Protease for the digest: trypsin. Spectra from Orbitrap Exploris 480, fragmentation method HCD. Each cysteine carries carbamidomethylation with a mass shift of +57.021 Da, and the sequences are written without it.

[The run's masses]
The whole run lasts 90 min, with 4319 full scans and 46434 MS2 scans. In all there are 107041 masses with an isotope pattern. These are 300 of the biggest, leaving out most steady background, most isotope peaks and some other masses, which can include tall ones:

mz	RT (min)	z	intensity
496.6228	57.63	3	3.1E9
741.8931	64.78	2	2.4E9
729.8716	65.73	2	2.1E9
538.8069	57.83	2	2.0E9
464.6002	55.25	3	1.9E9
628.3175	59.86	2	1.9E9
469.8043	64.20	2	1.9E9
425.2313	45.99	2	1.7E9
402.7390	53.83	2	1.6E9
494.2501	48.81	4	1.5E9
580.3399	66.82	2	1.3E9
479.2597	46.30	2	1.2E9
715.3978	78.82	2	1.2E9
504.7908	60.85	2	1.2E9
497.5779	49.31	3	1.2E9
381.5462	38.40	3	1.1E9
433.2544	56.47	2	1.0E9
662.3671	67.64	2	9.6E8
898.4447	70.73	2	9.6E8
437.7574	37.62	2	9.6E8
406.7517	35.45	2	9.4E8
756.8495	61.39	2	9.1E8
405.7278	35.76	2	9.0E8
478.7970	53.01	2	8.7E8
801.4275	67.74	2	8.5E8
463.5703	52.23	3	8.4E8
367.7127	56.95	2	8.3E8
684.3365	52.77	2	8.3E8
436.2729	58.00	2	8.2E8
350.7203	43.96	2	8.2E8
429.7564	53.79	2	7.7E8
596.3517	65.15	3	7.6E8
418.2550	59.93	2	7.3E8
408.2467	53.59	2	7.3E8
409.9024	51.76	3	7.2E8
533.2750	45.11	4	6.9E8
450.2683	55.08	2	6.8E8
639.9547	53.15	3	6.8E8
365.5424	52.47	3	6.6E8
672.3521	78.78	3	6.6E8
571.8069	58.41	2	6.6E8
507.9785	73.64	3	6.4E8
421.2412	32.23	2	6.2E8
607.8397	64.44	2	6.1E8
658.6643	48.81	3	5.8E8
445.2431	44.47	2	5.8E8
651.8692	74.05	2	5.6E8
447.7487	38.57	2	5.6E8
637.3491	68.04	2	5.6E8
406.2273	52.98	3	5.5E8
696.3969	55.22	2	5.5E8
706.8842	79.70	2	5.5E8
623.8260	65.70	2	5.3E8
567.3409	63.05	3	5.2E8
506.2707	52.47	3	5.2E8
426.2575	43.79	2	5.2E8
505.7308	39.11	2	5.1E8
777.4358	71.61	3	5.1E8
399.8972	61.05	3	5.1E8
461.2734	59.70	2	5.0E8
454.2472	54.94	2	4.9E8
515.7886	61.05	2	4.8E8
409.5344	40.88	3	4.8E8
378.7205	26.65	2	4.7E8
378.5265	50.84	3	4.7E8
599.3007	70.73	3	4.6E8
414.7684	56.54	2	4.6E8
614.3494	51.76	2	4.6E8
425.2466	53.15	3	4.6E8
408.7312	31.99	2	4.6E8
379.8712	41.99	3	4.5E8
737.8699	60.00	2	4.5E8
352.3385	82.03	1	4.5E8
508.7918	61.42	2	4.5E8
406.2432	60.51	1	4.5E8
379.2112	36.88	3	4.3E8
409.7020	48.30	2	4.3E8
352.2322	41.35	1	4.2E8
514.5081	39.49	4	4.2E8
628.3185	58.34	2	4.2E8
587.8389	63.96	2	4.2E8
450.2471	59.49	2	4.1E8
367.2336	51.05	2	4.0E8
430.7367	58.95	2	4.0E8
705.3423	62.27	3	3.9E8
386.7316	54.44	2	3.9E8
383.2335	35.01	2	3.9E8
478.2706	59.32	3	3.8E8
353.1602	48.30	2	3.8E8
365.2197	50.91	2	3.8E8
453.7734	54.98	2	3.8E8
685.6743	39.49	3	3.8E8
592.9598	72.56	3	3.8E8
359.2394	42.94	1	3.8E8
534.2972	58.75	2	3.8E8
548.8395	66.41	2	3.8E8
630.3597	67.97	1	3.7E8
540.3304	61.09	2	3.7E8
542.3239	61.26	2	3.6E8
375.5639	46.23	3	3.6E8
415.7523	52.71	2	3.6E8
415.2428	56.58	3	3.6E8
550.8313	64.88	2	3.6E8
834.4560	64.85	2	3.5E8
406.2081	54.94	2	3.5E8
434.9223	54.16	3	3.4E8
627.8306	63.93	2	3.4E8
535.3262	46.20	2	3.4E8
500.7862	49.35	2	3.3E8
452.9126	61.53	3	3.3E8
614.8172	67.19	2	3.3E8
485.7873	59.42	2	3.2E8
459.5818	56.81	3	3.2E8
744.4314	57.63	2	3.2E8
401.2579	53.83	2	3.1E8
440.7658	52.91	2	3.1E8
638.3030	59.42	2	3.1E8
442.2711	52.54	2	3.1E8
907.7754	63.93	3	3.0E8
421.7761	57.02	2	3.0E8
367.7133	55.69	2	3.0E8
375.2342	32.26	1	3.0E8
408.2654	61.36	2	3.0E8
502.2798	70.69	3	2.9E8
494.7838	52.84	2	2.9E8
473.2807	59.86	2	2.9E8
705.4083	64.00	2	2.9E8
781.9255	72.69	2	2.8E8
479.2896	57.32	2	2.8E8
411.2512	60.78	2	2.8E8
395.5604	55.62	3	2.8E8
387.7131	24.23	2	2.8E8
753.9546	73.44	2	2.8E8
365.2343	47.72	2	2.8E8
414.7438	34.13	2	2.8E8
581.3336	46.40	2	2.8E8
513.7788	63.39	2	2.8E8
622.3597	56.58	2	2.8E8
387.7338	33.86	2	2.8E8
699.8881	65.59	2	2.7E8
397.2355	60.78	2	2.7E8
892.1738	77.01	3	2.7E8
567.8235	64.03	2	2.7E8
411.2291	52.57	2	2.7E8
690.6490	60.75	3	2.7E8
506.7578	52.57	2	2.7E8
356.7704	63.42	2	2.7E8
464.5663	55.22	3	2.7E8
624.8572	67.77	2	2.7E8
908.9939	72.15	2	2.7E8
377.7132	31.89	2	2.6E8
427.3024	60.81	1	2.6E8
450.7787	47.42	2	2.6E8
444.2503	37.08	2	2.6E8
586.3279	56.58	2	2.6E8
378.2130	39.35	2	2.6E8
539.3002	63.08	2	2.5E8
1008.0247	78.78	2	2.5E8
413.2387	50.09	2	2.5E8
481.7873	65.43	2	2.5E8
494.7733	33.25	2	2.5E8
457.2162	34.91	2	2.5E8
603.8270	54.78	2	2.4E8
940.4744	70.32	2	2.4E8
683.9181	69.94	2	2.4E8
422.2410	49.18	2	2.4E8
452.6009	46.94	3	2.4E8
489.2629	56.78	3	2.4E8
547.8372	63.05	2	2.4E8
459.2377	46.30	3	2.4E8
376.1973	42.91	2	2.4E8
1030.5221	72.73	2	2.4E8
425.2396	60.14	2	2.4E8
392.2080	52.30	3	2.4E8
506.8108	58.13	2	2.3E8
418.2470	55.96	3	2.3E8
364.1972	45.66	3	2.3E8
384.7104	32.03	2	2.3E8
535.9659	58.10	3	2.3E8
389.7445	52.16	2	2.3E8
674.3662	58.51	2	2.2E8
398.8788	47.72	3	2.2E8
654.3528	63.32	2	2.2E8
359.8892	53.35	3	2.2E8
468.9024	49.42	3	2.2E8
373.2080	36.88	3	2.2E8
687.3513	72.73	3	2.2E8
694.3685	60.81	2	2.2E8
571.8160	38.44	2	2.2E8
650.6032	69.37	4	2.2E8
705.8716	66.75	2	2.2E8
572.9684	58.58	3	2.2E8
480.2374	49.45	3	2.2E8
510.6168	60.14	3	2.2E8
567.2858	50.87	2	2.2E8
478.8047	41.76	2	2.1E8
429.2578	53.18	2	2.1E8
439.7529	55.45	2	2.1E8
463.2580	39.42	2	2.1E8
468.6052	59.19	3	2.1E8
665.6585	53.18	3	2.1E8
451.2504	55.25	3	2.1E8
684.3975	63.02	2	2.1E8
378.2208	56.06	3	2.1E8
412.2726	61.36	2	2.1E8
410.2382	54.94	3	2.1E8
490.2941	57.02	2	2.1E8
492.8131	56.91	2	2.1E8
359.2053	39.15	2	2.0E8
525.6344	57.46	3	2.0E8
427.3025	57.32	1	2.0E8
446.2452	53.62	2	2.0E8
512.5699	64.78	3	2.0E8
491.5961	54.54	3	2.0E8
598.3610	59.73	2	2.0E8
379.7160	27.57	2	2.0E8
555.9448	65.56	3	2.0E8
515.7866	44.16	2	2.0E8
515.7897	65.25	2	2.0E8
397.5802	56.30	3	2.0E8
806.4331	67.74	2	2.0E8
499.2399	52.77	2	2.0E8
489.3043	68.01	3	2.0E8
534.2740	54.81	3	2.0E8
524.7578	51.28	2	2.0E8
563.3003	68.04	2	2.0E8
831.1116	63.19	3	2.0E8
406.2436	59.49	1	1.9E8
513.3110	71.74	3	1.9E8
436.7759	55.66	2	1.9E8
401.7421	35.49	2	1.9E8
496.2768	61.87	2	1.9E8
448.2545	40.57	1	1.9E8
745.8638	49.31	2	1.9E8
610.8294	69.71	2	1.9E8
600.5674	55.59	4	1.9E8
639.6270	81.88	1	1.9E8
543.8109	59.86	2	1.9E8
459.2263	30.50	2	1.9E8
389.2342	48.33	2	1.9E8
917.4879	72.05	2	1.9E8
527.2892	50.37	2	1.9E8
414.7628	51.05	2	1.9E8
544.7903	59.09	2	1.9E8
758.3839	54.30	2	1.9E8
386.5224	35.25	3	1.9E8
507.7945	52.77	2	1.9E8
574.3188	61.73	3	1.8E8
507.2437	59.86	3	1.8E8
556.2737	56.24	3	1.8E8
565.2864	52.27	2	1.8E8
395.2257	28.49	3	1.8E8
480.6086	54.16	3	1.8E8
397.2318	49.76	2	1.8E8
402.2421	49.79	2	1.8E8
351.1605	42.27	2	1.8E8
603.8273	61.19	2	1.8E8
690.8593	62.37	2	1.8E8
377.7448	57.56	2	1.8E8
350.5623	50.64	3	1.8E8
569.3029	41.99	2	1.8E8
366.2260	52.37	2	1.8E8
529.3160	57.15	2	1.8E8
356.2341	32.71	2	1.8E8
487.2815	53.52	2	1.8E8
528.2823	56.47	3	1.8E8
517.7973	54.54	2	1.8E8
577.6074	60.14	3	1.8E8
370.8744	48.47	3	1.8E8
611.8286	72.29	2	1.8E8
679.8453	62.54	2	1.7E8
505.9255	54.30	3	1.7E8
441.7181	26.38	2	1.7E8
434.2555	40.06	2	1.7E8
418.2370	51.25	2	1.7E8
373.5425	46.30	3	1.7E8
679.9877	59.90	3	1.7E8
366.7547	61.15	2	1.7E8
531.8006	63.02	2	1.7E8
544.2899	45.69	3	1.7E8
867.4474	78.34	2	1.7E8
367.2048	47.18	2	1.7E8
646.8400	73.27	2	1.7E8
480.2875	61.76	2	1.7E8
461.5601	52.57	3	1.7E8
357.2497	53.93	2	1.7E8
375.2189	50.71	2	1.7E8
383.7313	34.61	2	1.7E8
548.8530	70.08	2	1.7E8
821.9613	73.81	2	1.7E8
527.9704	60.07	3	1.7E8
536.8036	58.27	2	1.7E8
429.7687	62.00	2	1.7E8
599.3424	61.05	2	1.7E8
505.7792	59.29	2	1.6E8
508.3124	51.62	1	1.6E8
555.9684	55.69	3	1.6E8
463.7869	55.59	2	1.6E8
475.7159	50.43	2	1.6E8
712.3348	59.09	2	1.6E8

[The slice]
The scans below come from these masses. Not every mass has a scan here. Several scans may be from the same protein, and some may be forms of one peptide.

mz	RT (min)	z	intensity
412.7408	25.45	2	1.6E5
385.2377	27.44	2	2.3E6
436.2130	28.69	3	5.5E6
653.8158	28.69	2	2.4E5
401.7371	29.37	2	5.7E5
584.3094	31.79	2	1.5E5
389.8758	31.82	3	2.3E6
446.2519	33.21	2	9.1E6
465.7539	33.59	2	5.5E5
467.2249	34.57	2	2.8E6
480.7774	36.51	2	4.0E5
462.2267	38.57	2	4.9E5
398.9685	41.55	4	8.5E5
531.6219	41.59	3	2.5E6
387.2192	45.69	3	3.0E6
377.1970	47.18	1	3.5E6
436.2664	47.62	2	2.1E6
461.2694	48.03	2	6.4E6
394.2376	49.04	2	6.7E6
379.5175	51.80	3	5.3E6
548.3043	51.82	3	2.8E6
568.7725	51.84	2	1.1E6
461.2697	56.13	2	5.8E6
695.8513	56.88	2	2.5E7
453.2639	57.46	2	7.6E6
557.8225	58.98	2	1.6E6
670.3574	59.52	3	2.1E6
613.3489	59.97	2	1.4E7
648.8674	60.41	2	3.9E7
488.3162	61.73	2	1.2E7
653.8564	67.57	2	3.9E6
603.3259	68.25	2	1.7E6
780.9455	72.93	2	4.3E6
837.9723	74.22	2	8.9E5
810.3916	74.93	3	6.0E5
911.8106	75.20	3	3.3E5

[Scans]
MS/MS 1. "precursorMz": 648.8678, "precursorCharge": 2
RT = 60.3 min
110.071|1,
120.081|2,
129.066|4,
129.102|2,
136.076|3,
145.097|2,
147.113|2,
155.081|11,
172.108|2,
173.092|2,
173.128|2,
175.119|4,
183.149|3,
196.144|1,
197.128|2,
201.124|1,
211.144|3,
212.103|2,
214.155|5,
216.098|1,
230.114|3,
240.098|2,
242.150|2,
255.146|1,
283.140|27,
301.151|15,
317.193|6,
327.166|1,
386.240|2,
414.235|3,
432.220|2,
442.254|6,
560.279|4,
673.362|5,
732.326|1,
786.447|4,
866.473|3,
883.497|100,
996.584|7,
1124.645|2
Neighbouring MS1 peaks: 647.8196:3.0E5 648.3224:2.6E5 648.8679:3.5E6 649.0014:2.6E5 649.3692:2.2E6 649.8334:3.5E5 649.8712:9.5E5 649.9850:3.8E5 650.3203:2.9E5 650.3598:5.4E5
Sequences that fit:
1. ATQIPLLQDAAR [confident]
Assigned peaks: a2 145.097 | b2-H2O 155.081 | b2 173.092 | y1 175.119 | int(IP-CO) 183.149 | int(IP) 211.144 | int(TQ-H2O) 212.103 | int(QI-CO) 214.155 | int(TQ) 230.114 | int(QI) 242.150 | b3-H2O 283.140 | b3 301.151 | y3 317.193 | a4 386.240 | b4 414.235 | y4 432.220 | y8++ 442.254 | y5 560.279 | y6 673.362 | y7 786.447 | y8-NH3 866.473 | y8 883.497 | y9 996.584 | y10 1124.645

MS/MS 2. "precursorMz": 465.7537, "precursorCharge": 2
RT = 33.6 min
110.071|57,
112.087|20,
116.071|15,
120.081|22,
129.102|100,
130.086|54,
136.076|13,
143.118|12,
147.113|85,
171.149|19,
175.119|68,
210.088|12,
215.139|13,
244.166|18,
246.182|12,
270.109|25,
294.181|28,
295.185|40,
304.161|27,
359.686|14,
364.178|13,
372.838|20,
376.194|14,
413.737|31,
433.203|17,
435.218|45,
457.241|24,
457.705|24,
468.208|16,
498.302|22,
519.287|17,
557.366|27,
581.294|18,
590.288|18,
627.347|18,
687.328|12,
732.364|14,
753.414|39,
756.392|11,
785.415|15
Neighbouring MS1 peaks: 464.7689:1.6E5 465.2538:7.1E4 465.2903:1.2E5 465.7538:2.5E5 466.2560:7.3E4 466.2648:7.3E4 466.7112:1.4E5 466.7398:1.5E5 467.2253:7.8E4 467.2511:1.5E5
Sequences that fit:
1. RIIDEER [probable]
Assigned peaks: imm. R-NH3 112.087 | y1 175.119 | y2 304.161 | y3 433.203 | p-NH3++ 457.241 | b4 498.302 | b5 627.347 | b6 756.392

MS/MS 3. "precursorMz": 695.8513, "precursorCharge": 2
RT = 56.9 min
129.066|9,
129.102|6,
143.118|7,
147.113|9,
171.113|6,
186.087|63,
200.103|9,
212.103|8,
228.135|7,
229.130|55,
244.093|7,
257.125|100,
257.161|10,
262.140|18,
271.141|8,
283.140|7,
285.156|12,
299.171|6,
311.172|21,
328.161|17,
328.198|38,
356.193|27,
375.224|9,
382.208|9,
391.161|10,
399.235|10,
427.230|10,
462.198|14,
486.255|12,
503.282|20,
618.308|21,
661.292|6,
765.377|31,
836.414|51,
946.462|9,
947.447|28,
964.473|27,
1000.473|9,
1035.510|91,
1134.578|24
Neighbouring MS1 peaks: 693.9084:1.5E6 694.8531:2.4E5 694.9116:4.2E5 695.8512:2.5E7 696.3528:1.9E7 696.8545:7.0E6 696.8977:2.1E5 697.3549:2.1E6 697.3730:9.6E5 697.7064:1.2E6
Sequences that fit:
1. AGGAVAQAFDQIDK [confident]
Assigned peaks: b2 129.066 | y1-H2O 129.102 | int(AV-CO) 143.118 | y1 147.113 | int(AV) 171.113 | b3 186.087 | int(AQ) 200.103 | int(GAV) 228.135 | a4 229.130 | int(DQ) 244.093 | b4 257.125 | y2 262.140 | int(AQA) 271.141 | int(GGAV) 285.156 | int(VAQ) 299.171 | a5 328.198 | b5 356.193 | y3 375.224 | int(FDQ) 391.161 | a6 399.235 | b6 427.230 | int(QAFD) 462.198 | y4-NH3 486.255 | y4 503.282 | y5 618.308 | y6 765.377 | y7 836.414 | y8-H2O 946.462 | y8-NH3 947.447 | y8 964.473 | y9 1035.510 | y10 1134.578

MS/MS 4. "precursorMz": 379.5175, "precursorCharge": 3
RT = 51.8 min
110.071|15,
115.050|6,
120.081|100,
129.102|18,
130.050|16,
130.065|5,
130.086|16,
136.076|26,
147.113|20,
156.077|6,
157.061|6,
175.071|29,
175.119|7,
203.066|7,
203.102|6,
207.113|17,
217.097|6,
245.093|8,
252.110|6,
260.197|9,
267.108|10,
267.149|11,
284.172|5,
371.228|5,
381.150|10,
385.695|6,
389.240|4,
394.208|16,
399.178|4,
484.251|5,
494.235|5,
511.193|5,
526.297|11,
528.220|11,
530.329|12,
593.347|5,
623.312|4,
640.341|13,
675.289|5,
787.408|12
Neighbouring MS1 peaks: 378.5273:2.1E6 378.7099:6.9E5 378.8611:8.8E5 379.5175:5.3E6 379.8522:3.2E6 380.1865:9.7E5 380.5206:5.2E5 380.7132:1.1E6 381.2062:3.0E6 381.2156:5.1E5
Sequences that fit:
1. DSFFNHEIK [confident]
Assigned peaks: imm. H 110.071 | imm. F 120.081 | y1-H2O 129.102 | y1-NH3 130.086 | y1 147.113 | a2 175.071 | b2 203.066 | int(NH) 252.110 | y2 260.197 | int(HE) 267.108 | y3-H2O 371.228 | int(NHE) 381.150 | y6-NH3++ 385.695 | y3 389.240 | y6++ 394.208 | int(FNH) 399.178 | int(NHEI) 494.235 | y4 526.297 | int(FNHE) 528.220 | y5-NH3 623.312 | y5 640.341 | y6 787.408

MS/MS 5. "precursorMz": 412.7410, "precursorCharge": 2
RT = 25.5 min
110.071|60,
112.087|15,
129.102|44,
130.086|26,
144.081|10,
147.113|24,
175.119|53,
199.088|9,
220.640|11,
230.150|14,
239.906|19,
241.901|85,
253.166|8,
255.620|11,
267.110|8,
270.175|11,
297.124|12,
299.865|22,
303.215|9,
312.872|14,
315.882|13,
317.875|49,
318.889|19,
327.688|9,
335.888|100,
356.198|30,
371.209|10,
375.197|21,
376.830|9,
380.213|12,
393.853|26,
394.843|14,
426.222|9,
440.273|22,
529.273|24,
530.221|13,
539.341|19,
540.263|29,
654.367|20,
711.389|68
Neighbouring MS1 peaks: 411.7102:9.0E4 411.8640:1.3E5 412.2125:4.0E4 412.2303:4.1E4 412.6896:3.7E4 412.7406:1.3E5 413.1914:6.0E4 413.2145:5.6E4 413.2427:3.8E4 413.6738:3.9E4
Sequences that fit:
1. IGDVHKR [confident]
Assigned peaks: imm. H 110.071 | imm. R-NH3 112.087 | y1 175.119 | y4++ 270.175 | y2 303.215 | y5++ 327.688 | y6++ 356.198 | y3 440.273 | y4 539.341 | y5 654.367 | y6 711.389

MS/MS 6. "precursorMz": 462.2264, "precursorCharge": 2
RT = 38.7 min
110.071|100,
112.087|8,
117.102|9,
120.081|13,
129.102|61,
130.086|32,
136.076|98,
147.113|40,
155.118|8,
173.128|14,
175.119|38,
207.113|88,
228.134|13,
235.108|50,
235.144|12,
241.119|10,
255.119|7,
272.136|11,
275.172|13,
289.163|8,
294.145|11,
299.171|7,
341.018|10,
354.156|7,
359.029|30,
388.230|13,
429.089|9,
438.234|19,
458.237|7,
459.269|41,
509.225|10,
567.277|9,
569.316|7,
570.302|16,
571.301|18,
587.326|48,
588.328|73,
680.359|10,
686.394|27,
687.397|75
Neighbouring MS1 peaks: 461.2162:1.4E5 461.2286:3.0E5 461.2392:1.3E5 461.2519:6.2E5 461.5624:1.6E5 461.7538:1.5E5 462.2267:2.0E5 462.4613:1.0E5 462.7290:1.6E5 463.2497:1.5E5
Sequences that fit:
1. ENLEYGAK [confident]
Assigned peaks: y1-H2O 129.102 | y1-NH3 130.086 | imm. Y 136.076 | y1 147.113 | y3 275.172 | y4 438.234 | y5 567.277 | y6 680.359
Further peaks fit a co-eluting peptide: AYVQAVNR, charge 2, m/z 460.75; its peaks: y1 175.119 | b2 235.108 | y2 289.163 | y3 388.230 | y4 459.269 | y5 587.326 | y6 686.394

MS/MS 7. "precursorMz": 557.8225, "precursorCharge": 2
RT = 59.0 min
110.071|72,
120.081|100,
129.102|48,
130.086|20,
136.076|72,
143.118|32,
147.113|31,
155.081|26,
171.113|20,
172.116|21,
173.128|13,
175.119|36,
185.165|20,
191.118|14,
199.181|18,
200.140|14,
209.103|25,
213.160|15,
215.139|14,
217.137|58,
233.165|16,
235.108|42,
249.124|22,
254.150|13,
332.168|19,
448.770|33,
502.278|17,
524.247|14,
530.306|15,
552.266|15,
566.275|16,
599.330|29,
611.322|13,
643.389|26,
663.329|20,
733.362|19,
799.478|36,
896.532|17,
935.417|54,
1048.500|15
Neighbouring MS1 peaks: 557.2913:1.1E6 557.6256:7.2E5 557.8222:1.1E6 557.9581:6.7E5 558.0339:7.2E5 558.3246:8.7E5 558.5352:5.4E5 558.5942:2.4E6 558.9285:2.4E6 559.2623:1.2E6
Sequences that fit:
1. FAPGVLNQLR [confident]
Assigned peaks: imm. F 120.081 | y1 175.119 | a2 191.118 | int(PGV) 254.150 | y8++ 448.770 | y4 530.306 | y5 643.389 | y7 799.478 | y8 896.532

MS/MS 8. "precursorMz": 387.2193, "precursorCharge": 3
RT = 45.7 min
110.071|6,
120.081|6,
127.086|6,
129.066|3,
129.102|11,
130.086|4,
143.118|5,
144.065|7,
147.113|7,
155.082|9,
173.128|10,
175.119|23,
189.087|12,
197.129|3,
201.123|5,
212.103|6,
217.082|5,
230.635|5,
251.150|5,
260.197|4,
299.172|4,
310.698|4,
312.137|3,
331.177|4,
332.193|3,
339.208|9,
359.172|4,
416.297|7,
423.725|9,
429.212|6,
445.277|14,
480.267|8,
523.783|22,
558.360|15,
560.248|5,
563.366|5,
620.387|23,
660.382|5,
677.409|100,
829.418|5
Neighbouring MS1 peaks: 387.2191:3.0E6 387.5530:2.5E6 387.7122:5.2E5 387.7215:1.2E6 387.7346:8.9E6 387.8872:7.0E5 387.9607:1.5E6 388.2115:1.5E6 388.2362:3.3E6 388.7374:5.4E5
Sequences that fit:
1. ISITAVDRER [confident]
Assigned peaks: a2 173.128 | y1 175.119 | b2 201.123 | y3++ 230.635 | y7++ 423.725 | y8++ 480.267 | y9++ 523.783 | y7-NH3 829.418

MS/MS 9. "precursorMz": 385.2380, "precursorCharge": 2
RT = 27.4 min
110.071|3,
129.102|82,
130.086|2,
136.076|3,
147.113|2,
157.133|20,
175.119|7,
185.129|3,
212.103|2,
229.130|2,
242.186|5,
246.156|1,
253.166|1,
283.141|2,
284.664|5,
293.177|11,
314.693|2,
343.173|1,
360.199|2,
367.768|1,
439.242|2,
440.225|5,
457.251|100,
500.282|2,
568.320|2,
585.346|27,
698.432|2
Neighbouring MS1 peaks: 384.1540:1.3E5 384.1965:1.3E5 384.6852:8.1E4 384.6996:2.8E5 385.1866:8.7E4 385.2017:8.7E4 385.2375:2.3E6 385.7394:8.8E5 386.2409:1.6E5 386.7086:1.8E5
Sequences that fit:
1. ALKPNAR [confident]
Assigned peaks: a2 157.133 | y1 175.119 | b2 185.129 | int(PN) 212.103 | y4++ 229.130 | int(LK) 242.186 | y2 246.156 | int(PNA) 283.141 | y5-NH3++ 284.664 | y5++ 293.177 | y3-NH3 343.173 | y3 360.199 | y4-H2O 439.242 | y4-NH3 440.225 | y4 457.251 | y5-NH3 568.320 | y5 585.346 | y6 698.432

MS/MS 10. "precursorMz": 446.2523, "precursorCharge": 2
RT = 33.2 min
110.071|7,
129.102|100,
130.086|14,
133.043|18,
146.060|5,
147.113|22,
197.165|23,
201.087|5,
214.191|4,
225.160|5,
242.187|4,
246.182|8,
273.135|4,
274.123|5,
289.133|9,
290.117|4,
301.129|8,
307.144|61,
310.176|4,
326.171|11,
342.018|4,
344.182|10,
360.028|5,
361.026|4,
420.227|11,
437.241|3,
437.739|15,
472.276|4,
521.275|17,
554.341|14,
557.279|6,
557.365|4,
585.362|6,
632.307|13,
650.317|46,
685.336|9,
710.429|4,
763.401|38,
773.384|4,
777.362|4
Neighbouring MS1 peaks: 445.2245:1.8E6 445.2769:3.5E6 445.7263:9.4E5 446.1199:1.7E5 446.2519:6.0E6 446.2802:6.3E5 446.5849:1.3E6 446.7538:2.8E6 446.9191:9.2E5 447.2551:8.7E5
Sequences that fit:
1. KIETICK [confident]
Assigned peaks: y1-H2O 129.102 | y1-NH3 130.086 | imm. C(cam) 133.043 | y1 147.113 | a2 214.191 | b2-NH3 225.160 | b2 242.187 | int(IC) 274.123 | y2-H2O 289.133 | y2-NH3 290.117 | y2 307.144 | int(IET-H2O) 326.171 | int(IET) 344.182 | y3 420.227 | p-NH3++ 437.739 | b4 472.276 | y4 521.275 | a5 557.365 | b5 585.362 | y5-H2O 632.307 | y5 650.317 | y6 763.401

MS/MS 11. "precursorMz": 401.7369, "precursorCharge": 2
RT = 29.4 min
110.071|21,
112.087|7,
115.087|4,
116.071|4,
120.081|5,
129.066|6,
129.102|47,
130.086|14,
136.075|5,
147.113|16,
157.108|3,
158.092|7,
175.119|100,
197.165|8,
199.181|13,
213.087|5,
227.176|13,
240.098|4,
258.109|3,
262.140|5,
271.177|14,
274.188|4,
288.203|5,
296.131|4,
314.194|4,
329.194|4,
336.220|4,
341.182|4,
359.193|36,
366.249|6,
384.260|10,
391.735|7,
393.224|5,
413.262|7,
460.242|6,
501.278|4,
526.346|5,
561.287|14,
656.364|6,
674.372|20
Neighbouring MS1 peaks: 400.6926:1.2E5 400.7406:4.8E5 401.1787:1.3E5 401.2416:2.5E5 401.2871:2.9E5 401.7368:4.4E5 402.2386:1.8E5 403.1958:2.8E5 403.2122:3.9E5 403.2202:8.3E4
Sequences that fit:
1. KLTTPDK [confident]
Assigned peaks: y1-H2O 129.102 | y1-NH3 130.086 | y1 147.113 | y2 262.140 | y3-H2O 341.182 | y3 359.193 | p-NH3++ 393.224 | y4 460.242 | y5 561.287 | b6 656.364 | y6 674.372

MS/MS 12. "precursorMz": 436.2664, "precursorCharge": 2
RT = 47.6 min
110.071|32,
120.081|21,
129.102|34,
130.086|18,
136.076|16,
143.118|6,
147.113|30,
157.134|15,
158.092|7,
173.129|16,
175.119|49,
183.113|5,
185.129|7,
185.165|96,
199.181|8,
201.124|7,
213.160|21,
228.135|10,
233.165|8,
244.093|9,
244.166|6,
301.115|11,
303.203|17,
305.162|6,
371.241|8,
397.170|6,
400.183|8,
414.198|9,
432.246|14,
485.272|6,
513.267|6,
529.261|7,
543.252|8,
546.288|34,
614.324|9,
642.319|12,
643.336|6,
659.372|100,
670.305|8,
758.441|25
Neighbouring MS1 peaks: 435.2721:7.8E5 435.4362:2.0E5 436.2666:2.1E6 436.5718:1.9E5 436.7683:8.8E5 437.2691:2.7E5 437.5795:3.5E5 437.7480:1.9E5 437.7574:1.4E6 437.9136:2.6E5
Sequences that fit:
1. IVLENVGK [probable]
Assigned peaks: y1-H2O 129.102 | y1-NH3 130.086 | y1 147.113 | a2 185.165 | b2 213.160 | int(EN) 244.093 | y3 303.203 | int(ENVG) 400.183 | y5-NH3 529.261 | y5 546.288 | y6 659.372 | y7 758.441

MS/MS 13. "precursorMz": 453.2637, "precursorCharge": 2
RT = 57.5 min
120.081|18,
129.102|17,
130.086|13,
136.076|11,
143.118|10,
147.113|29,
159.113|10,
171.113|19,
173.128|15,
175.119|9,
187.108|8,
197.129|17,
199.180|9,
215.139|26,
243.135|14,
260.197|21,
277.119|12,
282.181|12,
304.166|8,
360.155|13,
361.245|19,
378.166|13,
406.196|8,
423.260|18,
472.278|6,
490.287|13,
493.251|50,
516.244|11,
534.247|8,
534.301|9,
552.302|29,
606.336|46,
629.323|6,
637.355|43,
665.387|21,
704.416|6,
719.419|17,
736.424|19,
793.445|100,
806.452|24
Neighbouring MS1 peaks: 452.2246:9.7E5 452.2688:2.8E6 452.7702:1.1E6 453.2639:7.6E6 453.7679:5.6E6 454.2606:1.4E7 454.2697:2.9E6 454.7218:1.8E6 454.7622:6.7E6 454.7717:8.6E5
Sequences that fit:
1. VSIIGFNR [confident]
Assigned peaks: imm. F 120.081 | a2 159.113 | y1 175.119 | b2 187.108 | b3-H2O 282.181 | y4 493.251 | y5 606.336 | y6 719.419 | y7 806.452

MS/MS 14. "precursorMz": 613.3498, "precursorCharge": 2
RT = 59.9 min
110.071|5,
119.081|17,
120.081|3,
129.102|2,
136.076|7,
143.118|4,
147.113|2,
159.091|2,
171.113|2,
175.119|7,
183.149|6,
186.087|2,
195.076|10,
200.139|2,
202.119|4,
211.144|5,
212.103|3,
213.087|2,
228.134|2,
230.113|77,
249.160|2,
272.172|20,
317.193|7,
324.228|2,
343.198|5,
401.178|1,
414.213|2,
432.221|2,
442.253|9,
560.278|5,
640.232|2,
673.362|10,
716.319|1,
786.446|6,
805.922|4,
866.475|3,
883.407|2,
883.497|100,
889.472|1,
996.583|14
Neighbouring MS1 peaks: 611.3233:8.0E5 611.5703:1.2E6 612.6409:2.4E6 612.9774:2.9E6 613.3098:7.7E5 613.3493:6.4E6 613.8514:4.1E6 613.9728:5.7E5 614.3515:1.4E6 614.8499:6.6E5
Relative to scan 1, the neutral mass is about 71.04 Da lighter. Shared peaks include that scan's y3, y4, y5, y6, y7, y8, y8++ and y9. Moved by the same mass: that scan's b3 to 230.113 (b2 here), b4 to 343.198 (b3 here).
Sequences that fit:
1. TQIPLLQDAAR [confident]
Assigned peaks: y1 175.119 | int(IP-CO) 183.149 | a2 202.119 | int(IP) 211.144 | b2-H2O 212.103 | b2-NH3 213.087 | b2 230.113 | y3 317.193 | int(IPL) 324.228 | b3 343.198 | y4-H2O 414.213 | y4 432.221 | y8++ 442.253 | y5 560.278 | y6 673.362 | y7 786.446 | y8-NH3 866.475 | y8 883.497 | y9 996.583

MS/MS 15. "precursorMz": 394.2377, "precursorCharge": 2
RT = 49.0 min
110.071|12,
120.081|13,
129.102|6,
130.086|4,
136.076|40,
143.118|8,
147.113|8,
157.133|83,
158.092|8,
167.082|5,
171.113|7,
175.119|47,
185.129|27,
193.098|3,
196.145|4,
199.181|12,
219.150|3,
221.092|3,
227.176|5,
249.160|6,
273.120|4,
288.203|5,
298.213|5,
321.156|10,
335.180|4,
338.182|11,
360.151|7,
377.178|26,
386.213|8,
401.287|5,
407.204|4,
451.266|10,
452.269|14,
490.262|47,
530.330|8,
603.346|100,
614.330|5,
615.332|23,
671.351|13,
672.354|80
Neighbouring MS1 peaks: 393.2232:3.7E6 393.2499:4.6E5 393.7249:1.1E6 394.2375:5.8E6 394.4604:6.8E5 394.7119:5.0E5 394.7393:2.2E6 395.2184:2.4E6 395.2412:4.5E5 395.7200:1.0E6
Sequences that fit:
1. AILLSDR [possible]
Assigned peaks: a2 157.133 | y1-NH3 158.092 | y1 175.119 | b2 185.129 | int(IL-CO) 199.181 | int(IL) 227.176 | y2-NH3 273.120 | b3 298.213 | y3-NH3 360.151 | y3 377.178 | y4 490.262 | y5 603.346

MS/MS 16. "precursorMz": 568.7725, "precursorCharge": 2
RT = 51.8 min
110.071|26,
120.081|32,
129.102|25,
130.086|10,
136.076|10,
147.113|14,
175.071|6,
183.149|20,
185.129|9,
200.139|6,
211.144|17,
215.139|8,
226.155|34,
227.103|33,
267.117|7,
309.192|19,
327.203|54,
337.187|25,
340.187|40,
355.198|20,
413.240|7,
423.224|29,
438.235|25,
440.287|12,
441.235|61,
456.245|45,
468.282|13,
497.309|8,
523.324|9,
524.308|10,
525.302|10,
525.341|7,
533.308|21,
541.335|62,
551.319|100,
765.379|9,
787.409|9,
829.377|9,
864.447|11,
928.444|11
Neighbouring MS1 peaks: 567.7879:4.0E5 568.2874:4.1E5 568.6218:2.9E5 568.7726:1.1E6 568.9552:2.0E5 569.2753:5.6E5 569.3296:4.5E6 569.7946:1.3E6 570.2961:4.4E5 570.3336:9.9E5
Sequences that fit:
1. DSFFNHEIK [possible]
Assigned peaks: imm. H 110.071 | imm. F 120.081 | y1-H2O 129.102 | y1-NH3 130.086 | y1 147.113 | a2 175.071 | y6 787.409

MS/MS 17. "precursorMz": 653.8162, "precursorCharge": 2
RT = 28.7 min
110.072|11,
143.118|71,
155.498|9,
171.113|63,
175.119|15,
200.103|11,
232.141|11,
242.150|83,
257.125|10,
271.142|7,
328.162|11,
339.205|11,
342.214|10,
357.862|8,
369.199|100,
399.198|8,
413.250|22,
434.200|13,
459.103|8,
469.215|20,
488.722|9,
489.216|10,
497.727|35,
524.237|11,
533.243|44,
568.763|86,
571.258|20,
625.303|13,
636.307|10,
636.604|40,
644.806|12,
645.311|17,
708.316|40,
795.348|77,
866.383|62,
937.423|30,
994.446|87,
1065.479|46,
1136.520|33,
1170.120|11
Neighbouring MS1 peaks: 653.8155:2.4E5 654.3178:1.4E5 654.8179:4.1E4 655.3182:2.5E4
Sequences that fit:
1. GIAAGAASHSDHGR [confident]
Assigned peaks: imm. H 110.072 | a2 143.118 | b2 171.113 | y1 175.119 | int(AAG) 200.103 | y2 232.141 | b3 242.150 | int(AAGA) 271.142 | y3 369.199 | y9++ 469.215 | y10-H2O++ 488.722 | y10-NH3++ 489.216 | y10++ 497.727 | y11-H2O++ 524.237 | y11++ 533.243 | y12++ 568.763 | y5 571.258 | y13++ 625.303 | p-H2O++ 644.806 | p-H2O++ isotope 645.311 | y6 708.316 | y7 795.348 | y8 866.383 | y9 937.423 | y10 994.446 | y11 1065.479 | y12 1136.520

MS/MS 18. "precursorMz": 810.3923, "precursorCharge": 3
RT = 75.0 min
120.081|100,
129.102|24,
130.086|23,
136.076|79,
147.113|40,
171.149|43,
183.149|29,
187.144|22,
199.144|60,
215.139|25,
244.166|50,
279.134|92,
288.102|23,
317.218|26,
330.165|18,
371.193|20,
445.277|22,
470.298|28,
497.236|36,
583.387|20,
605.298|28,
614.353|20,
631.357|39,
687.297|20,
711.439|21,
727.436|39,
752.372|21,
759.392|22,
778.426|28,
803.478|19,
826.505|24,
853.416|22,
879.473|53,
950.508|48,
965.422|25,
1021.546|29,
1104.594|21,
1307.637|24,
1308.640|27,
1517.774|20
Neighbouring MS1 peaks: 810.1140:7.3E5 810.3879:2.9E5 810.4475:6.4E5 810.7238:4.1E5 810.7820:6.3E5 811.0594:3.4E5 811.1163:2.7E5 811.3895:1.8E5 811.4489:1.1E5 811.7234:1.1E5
Sequences that fit:
1. FSFGAQNTEEDVDYVLEQLPK [probable]
Assigned peaks: imm. F 120.081 | y1-H2O 129.102 | y1-NH3 130.086 | imm. Y 136.076 | y1 147.113 | y2 244.166 | int(LEQ) 371.193 | y5 614.353 | y6 727.436 | y7 826.505 | y9 1104.594
Further peaks fit a co-eluting peptide: VVITGIGAVTPLGNDAATFWQGIK, charge 3, m/z 810.11; its peaks: b2 199.144 | y3 317.218 | y4 445.277 | b5 470.298 | b6 583.387 | y5 631.357 | b8 711.439 | y6 778.426 | y7 879.473 | y8 950.508 | y9 1021.546 | y12 1307.637 | y14 1517.774

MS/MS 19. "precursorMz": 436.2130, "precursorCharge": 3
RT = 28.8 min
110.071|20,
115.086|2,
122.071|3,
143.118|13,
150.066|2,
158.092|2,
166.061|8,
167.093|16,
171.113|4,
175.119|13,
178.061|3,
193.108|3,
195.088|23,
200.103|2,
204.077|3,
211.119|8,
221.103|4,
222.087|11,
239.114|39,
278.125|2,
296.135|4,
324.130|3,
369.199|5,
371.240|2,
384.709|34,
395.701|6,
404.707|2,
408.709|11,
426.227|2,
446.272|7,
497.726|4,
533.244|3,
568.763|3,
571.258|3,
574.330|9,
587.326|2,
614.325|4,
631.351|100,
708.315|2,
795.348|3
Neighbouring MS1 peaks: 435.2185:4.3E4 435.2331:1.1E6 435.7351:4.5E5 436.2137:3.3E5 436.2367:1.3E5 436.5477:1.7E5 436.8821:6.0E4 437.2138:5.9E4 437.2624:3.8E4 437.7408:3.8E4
The same neutral mass as scan 17, in a different charge state and at about the same time. The peaks in common include scan 17's y1, y3, y5, y6, y7, y10++, y11++ and y12++.
Sequences that fit:
1. GIAAGAASHSDHGR [confident]
Assigned peaks: imm. H 110.071 | a2 143.118 | y1-NH3 158.092 | b2 171.113 | y1 175.119 | y3 369.199 | y10++ 497.726 | y11++ 533.244 | y12++ 568.763 | y5 571.258 | y6 708.315 | y7 795.348

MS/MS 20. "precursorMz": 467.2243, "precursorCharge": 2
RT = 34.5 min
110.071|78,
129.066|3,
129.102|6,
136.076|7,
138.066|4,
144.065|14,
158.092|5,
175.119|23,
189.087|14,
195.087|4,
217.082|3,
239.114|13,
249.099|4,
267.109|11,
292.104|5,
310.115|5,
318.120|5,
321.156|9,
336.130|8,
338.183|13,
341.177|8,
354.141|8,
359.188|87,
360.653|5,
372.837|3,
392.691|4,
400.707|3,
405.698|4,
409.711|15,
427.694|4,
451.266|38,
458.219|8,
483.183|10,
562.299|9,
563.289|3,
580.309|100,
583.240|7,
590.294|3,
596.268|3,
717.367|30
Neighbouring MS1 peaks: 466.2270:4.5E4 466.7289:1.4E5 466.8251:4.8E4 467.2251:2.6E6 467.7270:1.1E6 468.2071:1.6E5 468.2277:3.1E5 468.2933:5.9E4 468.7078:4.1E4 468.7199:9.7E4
Sequences that fit:
1. DTHEIYR [confident]
Assigned peaks: imm. H 110.071 | imm. Y 136.076 | y1-NH3 158.092 | y1 175.119 | a2 189.087 | b2 217.082 | int(TH) 239.114 | int(HE-H2O) 249.099 | int(HE) 267.109 | y2-NH3 321.156 | b3-H2O 336.130 | y2 338.183 | b3 354.141 | y5++ 359.188 | y6-H2O++ 400.707 | y6++ 409.711 | y3 451.266 | p-H2O++ 458.219 | b4 483.183 | y4-H2O 562.299 | y4 580.309 | b5 596.268 | y5 717.367

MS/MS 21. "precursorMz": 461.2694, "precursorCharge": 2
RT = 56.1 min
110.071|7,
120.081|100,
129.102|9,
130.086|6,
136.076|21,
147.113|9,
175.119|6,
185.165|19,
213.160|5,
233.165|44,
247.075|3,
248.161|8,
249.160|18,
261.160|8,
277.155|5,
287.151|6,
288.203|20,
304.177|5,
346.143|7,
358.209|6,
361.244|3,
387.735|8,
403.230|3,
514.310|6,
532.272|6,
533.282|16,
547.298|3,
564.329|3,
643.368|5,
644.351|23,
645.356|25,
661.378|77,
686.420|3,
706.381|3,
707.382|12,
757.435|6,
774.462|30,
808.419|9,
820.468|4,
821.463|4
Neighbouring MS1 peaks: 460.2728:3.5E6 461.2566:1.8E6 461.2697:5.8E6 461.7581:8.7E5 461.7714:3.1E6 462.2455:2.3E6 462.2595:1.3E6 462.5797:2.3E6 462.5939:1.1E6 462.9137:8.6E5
Sequences that fit:
1. FLRIMNK [possible]
Assigned peaks: imm. F 120.081 | y1-H2O 129.102 | y1-NH3 130.086 | y1 147.113 | a2 233.165 | b2 261.160 | y6++ 387.735 | b5-H2O 643.368 | b5-NH3 644.351 | b5 661.378 | y6-NH3 757.435 | y6 774.462

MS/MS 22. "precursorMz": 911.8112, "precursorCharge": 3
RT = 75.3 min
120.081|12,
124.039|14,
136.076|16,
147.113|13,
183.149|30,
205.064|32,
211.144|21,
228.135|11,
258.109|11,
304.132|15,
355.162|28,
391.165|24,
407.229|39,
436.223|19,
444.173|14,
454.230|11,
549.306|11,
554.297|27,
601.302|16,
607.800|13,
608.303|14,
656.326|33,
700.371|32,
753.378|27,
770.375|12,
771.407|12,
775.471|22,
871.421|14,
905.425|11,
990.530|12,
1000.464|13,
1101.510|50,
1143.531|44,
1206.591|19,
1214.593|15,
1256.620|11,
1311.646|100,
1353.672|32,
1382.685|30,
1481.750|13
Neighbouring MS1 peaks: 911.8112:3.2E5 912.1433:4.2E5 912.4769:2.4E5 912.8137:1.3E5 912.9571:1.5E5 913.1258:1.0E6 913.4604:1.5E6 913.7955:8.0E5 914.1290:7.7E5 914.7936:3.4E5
Sequences that fit: no peptide assigned

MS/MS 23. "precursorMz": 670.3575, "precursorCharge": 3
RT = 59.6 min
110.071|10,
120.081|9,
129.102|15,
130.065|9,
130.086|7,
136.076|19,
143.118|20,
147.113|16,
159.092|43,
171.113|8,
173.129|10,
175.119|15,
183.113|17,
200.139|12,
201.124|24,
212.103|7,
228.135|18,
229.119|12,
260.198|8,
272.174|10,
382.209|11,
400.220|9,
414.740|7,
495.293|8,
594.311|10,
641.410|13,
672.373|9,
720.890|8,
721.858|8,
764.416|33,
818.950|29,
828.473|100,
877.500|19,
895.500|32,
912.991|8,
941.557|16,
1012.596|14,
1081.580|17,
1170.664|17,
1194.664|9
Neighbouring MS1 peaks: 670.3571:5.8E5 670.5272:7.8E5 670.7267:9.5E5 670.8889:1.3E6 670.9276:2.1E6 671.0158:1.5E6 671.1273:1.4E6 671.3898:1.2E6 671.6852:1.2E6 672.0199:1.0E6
Sequences that fit:
1. SPSTPVGIIQWGTRPEQR [possible]
Assigned peaks: imm. W 159.092 | y1 175.119 | y12++ 720.890 | y14++ 818.950 | y16++ 912.991
Further peaks fit a co-eluting peptide: RGIGTAIPEWIK, charge 2, m/z 670.89; its peaks: y1 147.113 | y2 260.198 | y5 672.373 | b9 895.500 | b10 1081.580 | b11 1194.664

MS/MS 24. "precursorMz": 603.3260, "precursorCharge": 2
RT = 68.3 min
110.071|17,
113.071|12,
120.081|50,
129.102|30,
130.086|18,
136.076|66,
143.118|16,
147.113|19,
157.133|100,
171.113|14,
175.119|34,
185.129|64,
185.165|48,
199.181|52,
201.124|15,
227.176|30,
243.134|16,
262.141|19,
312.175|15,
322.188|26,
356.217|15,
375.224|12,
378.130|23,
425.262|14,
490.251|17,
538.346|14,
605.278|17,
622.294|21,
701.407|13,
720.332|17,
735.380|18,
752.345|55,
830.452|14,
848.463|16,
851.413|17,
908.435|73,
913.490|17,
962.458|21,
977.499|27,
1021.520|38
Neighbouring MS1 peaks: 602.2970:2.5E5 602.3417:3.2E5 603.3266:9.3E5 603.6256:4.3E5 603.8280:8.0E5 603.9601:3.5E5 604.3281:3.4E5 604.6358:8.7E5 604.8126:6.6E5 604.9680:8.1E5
Sequences that fit:
1. ALLGVFDDIDK [confident]
Assigned peaks: imm. F 120.081 | y1-H2O 129.102 | y1-NH3 130.086 | int(LG-CO) 143.118 | y1 147.113 | a2 157.133 | int(LG) 171.113 | b2 185.129 | y2 262.141 | y3 375.224 | int(FDD) 378.130 | y4 490.251 | y5 605.278 | y6 752.345 | y7 851.413 | y8 908.435 | y9 1021.520
Further peaks fit a co-eluting peptide: LLELIANDFR, charge 2, m/z 602.34; its peaks: y1 175.119 | b2 227.176 | y2 322.188 | b3 356.217 | y5 622.294 | y6 735.380 | y7 848.463 | y8 977.499

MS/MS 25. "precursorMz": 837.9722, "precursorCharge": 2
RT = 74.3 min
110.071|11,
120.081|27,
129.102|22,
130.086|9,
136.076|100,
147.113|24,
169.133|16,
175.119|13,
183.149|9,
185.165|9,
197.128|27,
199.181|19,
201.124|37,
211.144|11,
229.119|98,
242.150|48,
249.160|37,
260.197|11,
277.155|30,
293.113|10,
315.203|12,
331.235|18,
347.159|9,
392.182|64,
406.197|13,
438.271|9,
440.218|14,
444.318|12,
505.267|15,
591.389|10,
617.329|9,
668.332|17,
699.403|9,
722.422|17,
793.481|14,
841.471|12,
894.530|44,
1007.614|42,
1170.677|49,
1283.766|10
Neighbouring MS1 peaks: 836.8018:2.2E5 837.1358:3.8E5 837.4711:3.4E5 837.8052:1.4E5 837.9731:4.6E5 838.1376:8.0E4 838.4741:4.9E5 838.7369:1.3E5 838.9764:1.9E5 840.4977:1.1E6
Sequences that fit:
1. VEYLYITTTFIALK [confident]
Assigned peaks: imm. F 120.081 | y1-H2O 129.102 | y1-NH3 130.086 | imm. Y 136.076 | y1 147.113 | a2 201.124 | b2 229.119 | int(YL-CO) 249.160 | y2 260.197 | int(YL) 277.155 | int(EY) 293.113 | y3 331.235 | b3 392.182 | int(EYL) 406.197 | int(YLY) 440.218 | y4 444.318 | b4 505.267 | y5 591.389 | b5 668.332 | y7 793.481 | y8 894.530 | y9 1007.614 | y10 1170.677 | y11 1283.766

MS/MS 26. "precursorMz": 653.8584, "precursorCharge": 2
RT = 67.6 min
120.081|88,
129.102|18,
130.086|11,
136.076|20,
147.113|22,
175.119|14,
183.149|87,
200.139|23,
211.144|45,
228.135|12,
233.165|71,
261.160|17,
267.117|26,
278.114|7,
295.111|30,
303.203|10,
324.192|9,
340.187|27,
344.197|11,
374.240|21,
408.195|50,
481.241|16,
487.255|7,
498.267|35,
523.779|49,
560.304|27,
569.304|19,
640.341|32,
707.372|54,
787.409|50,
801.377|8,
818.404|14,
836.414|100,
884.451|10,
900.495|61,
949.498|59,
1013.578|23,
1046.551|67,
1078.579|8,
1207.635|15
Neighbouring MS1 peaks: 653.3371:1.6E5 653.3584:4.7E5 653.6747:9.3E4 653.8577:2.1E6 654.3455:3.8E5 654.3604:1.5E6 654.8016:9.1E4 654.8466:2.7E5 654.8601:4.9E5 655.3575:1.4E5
Sequences that fit:
1. FLPLEFGEAGVK [confident]
Assigned peaks: imm. F 120.081 | y1-H2O 129.102 | y1-NH3 130.086 | y1 147.113 | int(LP-CO) 183.149 | int(LP) 211.144 | int(AGV) 228.135 | a2 233.165 | b2 261.160 | y3 303.203 | int(PLE) 340.187 | y4 374.240 | int(PLEF) 487.255 | y10++ 523.779 | y6 560.304 | y7 707.372 | y8-H2O 818.404 | y8 836.414 | y9 949.498 | y10 1046.551
Further peaks fit a co-eluting peptide: M[Oxidation]FILFAAPPER, charge 2, m/z 654.34; its peaks: y1 175.119 | b2 295.111 | b3 408.195 | y4 498.267 | y5 569.304 | y6 640.341 | y7 787.409 | y8 900.495 | y9 1013.578

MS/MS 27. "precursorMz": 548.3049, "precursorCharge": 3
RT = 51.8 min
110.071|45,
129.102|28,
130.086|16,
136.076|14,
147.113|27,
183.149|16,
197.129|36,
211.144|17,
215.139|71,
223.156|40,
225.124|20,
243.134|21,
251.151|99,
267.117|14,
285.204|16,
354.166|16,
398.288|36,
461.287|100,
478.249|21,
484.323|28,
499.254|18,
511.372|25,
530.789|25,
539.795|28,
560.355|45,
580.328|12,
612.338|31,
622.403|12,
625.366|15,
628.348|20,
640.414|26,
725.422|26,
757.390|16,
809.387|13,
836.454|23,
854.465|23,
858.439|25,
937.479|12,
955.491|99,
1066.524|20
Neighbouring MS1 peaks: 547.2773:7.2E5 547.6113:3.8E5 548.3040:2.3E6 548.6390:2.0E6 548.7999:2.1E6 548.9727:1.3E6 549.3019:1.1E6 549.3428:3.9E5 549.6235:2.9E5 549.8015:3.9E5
Sequences that fit:
1. Q[Deamidated]IQIQLEDKAGTAVK [possible]
2. QIQ[Deamidated]IQLEDKAGTAVK [unlikely]
The peaks do not settle the modification site.
Assigned peaks (top candidate): y1-H2O 129.102 | y1-NH3 130.086 | y1 147.113 | a2 215.139 | b2-H2O 225.124 | b2 243.134 | b3-NH3 354.166 | y11++ 580.328 | b5 612.338 | y12-NH3++ 628.348 | b6 725.422 | b7-H2O 836.454 | b7 854.465

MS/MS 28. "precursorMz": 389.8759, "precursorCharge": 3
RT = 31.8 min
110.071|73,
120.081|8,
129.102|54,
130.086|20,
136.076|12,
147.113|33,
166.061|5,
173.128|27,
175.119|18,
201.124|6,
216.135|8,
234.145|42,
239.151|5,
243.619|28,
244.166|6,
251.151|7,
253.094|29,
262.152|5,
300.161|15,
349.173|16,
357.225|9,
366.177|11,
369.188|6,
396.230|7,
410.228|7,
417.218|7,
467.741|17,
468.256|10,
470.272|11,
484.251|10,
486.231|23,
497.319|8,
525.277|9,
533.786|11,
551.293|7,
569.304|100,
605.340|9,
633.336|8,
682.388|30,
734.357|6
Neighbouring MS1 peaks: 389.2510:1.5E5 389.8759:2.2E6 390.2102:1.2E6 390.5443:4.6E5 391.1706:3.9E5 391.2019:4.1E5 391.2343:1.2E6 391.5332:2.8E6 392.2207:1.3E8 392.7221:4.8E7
Sequences that fit:
1. TVRPDIHDSK [confident]
Assigned peaks: imm. H 110.071 | y1-H2O 129.102 | y1-NH3 130.086 | y1 147.113 | a2 173.128 | b2 201.124 | y2-H2O 216.135 | y2 234.145 | y4++ 243.619 | int(IH) 251.151 | int(HD) 253.094 | y5++ 300.161 | y3 349.173 | b3 357.225 | int(DIH) 366.177 | int(RPD) 369.188 | b7++ 410.228 | b8++ 467.741 | int(VRPD) 468.256 | y8++ 484.251 | y4 486.231 | y9-NH3++ 525.277 | y9++ 533.786 | b5-H2O 551.293 | b5 569.304 | b6 682.388

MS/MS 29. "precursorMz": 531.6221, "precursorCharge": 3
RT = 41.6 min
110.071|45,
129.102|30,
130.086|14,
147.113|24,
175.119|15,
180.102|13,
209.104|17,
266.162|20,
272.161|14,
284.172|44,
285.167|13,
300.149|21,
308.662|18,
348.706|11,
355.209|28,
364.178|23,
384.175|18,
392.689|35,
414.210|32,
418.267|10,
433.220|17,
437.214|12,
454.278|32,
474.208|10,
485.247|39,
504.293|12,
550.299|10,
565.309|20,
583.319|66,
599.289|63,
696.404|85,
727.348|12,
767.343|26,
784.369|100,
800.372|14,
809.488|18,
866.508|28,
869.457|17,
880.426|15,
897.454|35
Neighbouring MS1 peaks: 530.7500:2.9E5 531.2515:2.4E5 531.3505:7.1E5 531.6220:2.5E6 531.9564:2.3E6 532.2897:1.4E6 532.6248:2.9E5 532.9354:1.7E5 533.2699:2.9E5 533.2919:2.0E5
Sequences that fit:
1. RQEANQGLIEVAHK [confident]
Assigned peaks: imm. H 110.071 | y1-H2O 129.102 | y1-NH3 130.086 | y1 147.113 | int(AH) 209.104 | y2-H2O 266.162 | y2 284.172 | b2 285.167 | b5++ 300.149 | y6++ 348.706 | y3 355.209 | b6++ 364.178 | b7-NH3++ 384.175 | b7++ 392.689 | b3 414.210 | int(EVAH) 437.214 | y4 454.278 | b4 485.247 | y5-H2O 565.309 | y5 583.319 | b5 599.289 | y6 696.404 | b6 727.348 | b7-NH3 767.343 | b7 784.369 | y7 809.488 | y8 866.508 | a8 869.457 | b8-NH3 880.426 | b8 897.454

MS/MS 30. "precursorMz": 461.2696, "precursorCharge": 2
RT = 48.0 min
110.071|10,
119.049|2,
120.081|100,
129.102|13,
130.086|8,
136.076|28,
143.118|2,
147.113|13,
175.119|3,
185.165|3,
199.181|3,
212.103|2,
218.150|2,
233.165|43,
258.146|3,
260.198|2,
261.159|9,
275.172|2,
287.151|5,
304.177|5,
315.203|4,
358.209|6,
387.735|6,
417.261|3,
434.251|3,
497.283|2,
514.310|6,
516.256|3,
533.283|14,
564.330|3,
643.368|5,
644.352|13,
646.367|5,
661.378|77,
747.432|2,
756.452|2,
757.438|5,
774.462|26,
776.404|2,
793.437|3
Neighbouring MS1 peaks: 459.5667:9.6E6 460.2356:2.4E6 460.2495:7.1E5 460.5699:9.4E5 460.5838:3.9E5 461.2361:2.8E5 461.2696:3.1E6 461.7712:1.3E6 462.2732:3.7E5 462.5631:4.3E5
Sequences that fit:
1. FLRIMNK [likely]
Assigned peaks: imm. F 120.081 | y1-H2O 129.102 | y1-NH3 130.086 | y1 147.113 | a2 233.165 | b2 261.159 | y6++ 387.735 | b3 417.261 | b5-H2O 643.368 | b5-NH3 644.352 | b5 661.378 | y6-NH3 757.438 | y6 774.462

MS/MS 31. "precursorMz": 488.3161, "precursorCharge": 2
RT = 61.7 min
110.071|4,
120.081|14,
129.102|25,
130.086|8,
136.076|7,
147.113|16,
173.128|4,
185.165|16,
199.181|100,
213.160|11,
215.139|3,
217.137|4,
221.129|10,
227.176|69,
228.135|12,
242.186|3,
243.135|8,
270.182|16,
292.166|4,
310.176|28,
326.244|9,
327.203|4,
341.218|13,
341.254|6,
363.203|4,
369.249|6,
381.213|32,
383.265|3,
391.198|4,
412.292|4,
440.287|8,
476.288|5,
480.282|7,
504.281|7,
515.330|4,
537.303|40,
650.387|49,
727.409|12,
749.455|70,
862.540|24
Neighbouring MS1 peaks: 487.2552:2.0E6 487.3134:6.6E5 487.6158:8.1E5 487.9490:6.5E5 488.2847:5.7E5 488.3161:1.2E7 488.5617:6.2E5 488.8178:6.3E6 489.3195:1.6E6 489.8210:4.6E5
Sequences that fit:
1. ILVLGVAYK [confident]
Assigned peaks: y1-H2O 129.102 | y1-NH3 130.086 | imm. Y 136.076 | y1 147.113 | int(LV-CO) 185.165 | a2 199.181 | int(LV) 213.160 | b2 227.176 | int(GVA) 228.135 | int(VLG) 270.182 | y2-H2O 292.166 | y2 310.176 | b3 326.244 | int(LGVA) 341.218 | y3-H2O 363.203 | int(VLGV) 369.249 | y3 381.213 | int(LVLG) 383.265 | int(GVAY) 391.198 | y4 480.282 | y5 537.303 | y6 650.387 | y7 749.455 | y8 862.540

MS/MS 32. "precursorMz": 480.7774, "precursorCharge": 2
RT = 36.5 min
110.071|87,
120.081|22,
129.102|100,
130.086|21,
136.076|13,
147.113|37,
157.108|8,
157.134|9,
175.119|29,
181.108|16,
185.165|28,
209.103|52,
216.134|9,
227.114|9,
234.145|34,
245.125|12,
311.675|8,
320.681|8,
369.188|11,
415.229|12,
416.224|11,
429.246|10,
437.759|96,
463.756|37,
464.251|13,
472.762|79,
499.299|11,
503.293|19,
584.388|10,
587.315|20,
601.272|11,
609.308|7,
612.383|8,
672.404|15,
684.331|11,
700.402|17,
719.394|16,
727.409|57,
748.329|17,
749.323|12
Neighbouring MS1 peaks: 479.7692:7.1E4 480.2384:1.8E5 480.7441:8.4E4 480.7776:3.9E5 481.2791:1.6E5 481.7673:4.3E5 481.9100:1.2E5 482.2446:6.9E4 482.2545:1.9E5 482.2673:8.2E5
Sequences that fit:
1. KDTITVQR [possible]
Assigned peaks: y1-H2O 157.108 | y1 175.119 | a2 216.134 | b6-H2O++ 320.681 | y4 503.293 | y6-NH3 700.402

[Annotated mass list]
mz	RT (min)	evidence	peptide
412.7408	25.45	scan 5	IGDVHKR
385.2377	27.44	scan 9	ALKPNAR
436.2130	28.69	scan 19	GIAAGAASHSDHGR
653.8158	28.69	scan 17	GIAAGAASHSDHGR
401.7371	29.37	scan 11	KLTTPDK
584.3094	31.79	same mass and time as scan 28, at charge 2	TVRPDIHDSK
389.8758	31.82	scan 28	TVRPDIHDSK
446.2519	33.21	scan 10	KIETICK
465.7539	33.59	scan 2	RIIDEER
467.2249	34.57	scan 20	DTHEIYR
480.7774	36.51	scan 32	KDTITVQR (uncertain)
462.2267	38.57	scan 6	ENLEYGAK
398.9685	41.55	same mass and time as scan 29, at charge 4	RQEANQGLIEVAHK
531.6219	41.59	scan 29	RQEANQGLIEVAHK
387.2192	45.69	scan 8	ISITAVDRER
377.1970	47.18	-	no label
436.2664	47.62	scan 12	IVLENVGK
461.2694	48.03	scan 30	FLRIMNK (uncertain)
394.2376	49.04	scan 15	AILLSDR (uncertain)
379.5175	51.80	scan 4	DSFFNHEIK
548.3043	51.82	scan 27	Q[Deamidated]IQIQLEDKAGTAVK (uncertain)
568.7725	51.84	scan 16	DSFFNHEIK (only a guess)
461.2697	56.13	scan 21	FLRIMNK (uncertain)
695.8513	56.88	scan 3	AGGAVAQAFDQIDK
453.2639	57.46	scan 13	VSIIGFNR
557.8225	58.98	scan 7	FAPGVLNQLR
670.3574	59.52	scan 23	SPSTPVGIIQWGTRPEQR (uncertain)
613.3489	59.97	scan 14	TQIPLLQDAAR
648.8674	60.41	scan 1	ATQIPLLQDAAR
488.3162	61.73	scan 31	ILVLGVAYK
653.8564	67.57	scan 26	FLPLEFGEAGVK
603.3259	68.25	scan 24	ALLGVFDDIDK
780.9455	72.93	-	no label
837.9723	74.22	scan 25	VEYLYITTTFIALK
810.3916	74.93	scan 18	FSFGAQNTEEDVDYVLEQLPK
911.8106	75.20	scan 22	no label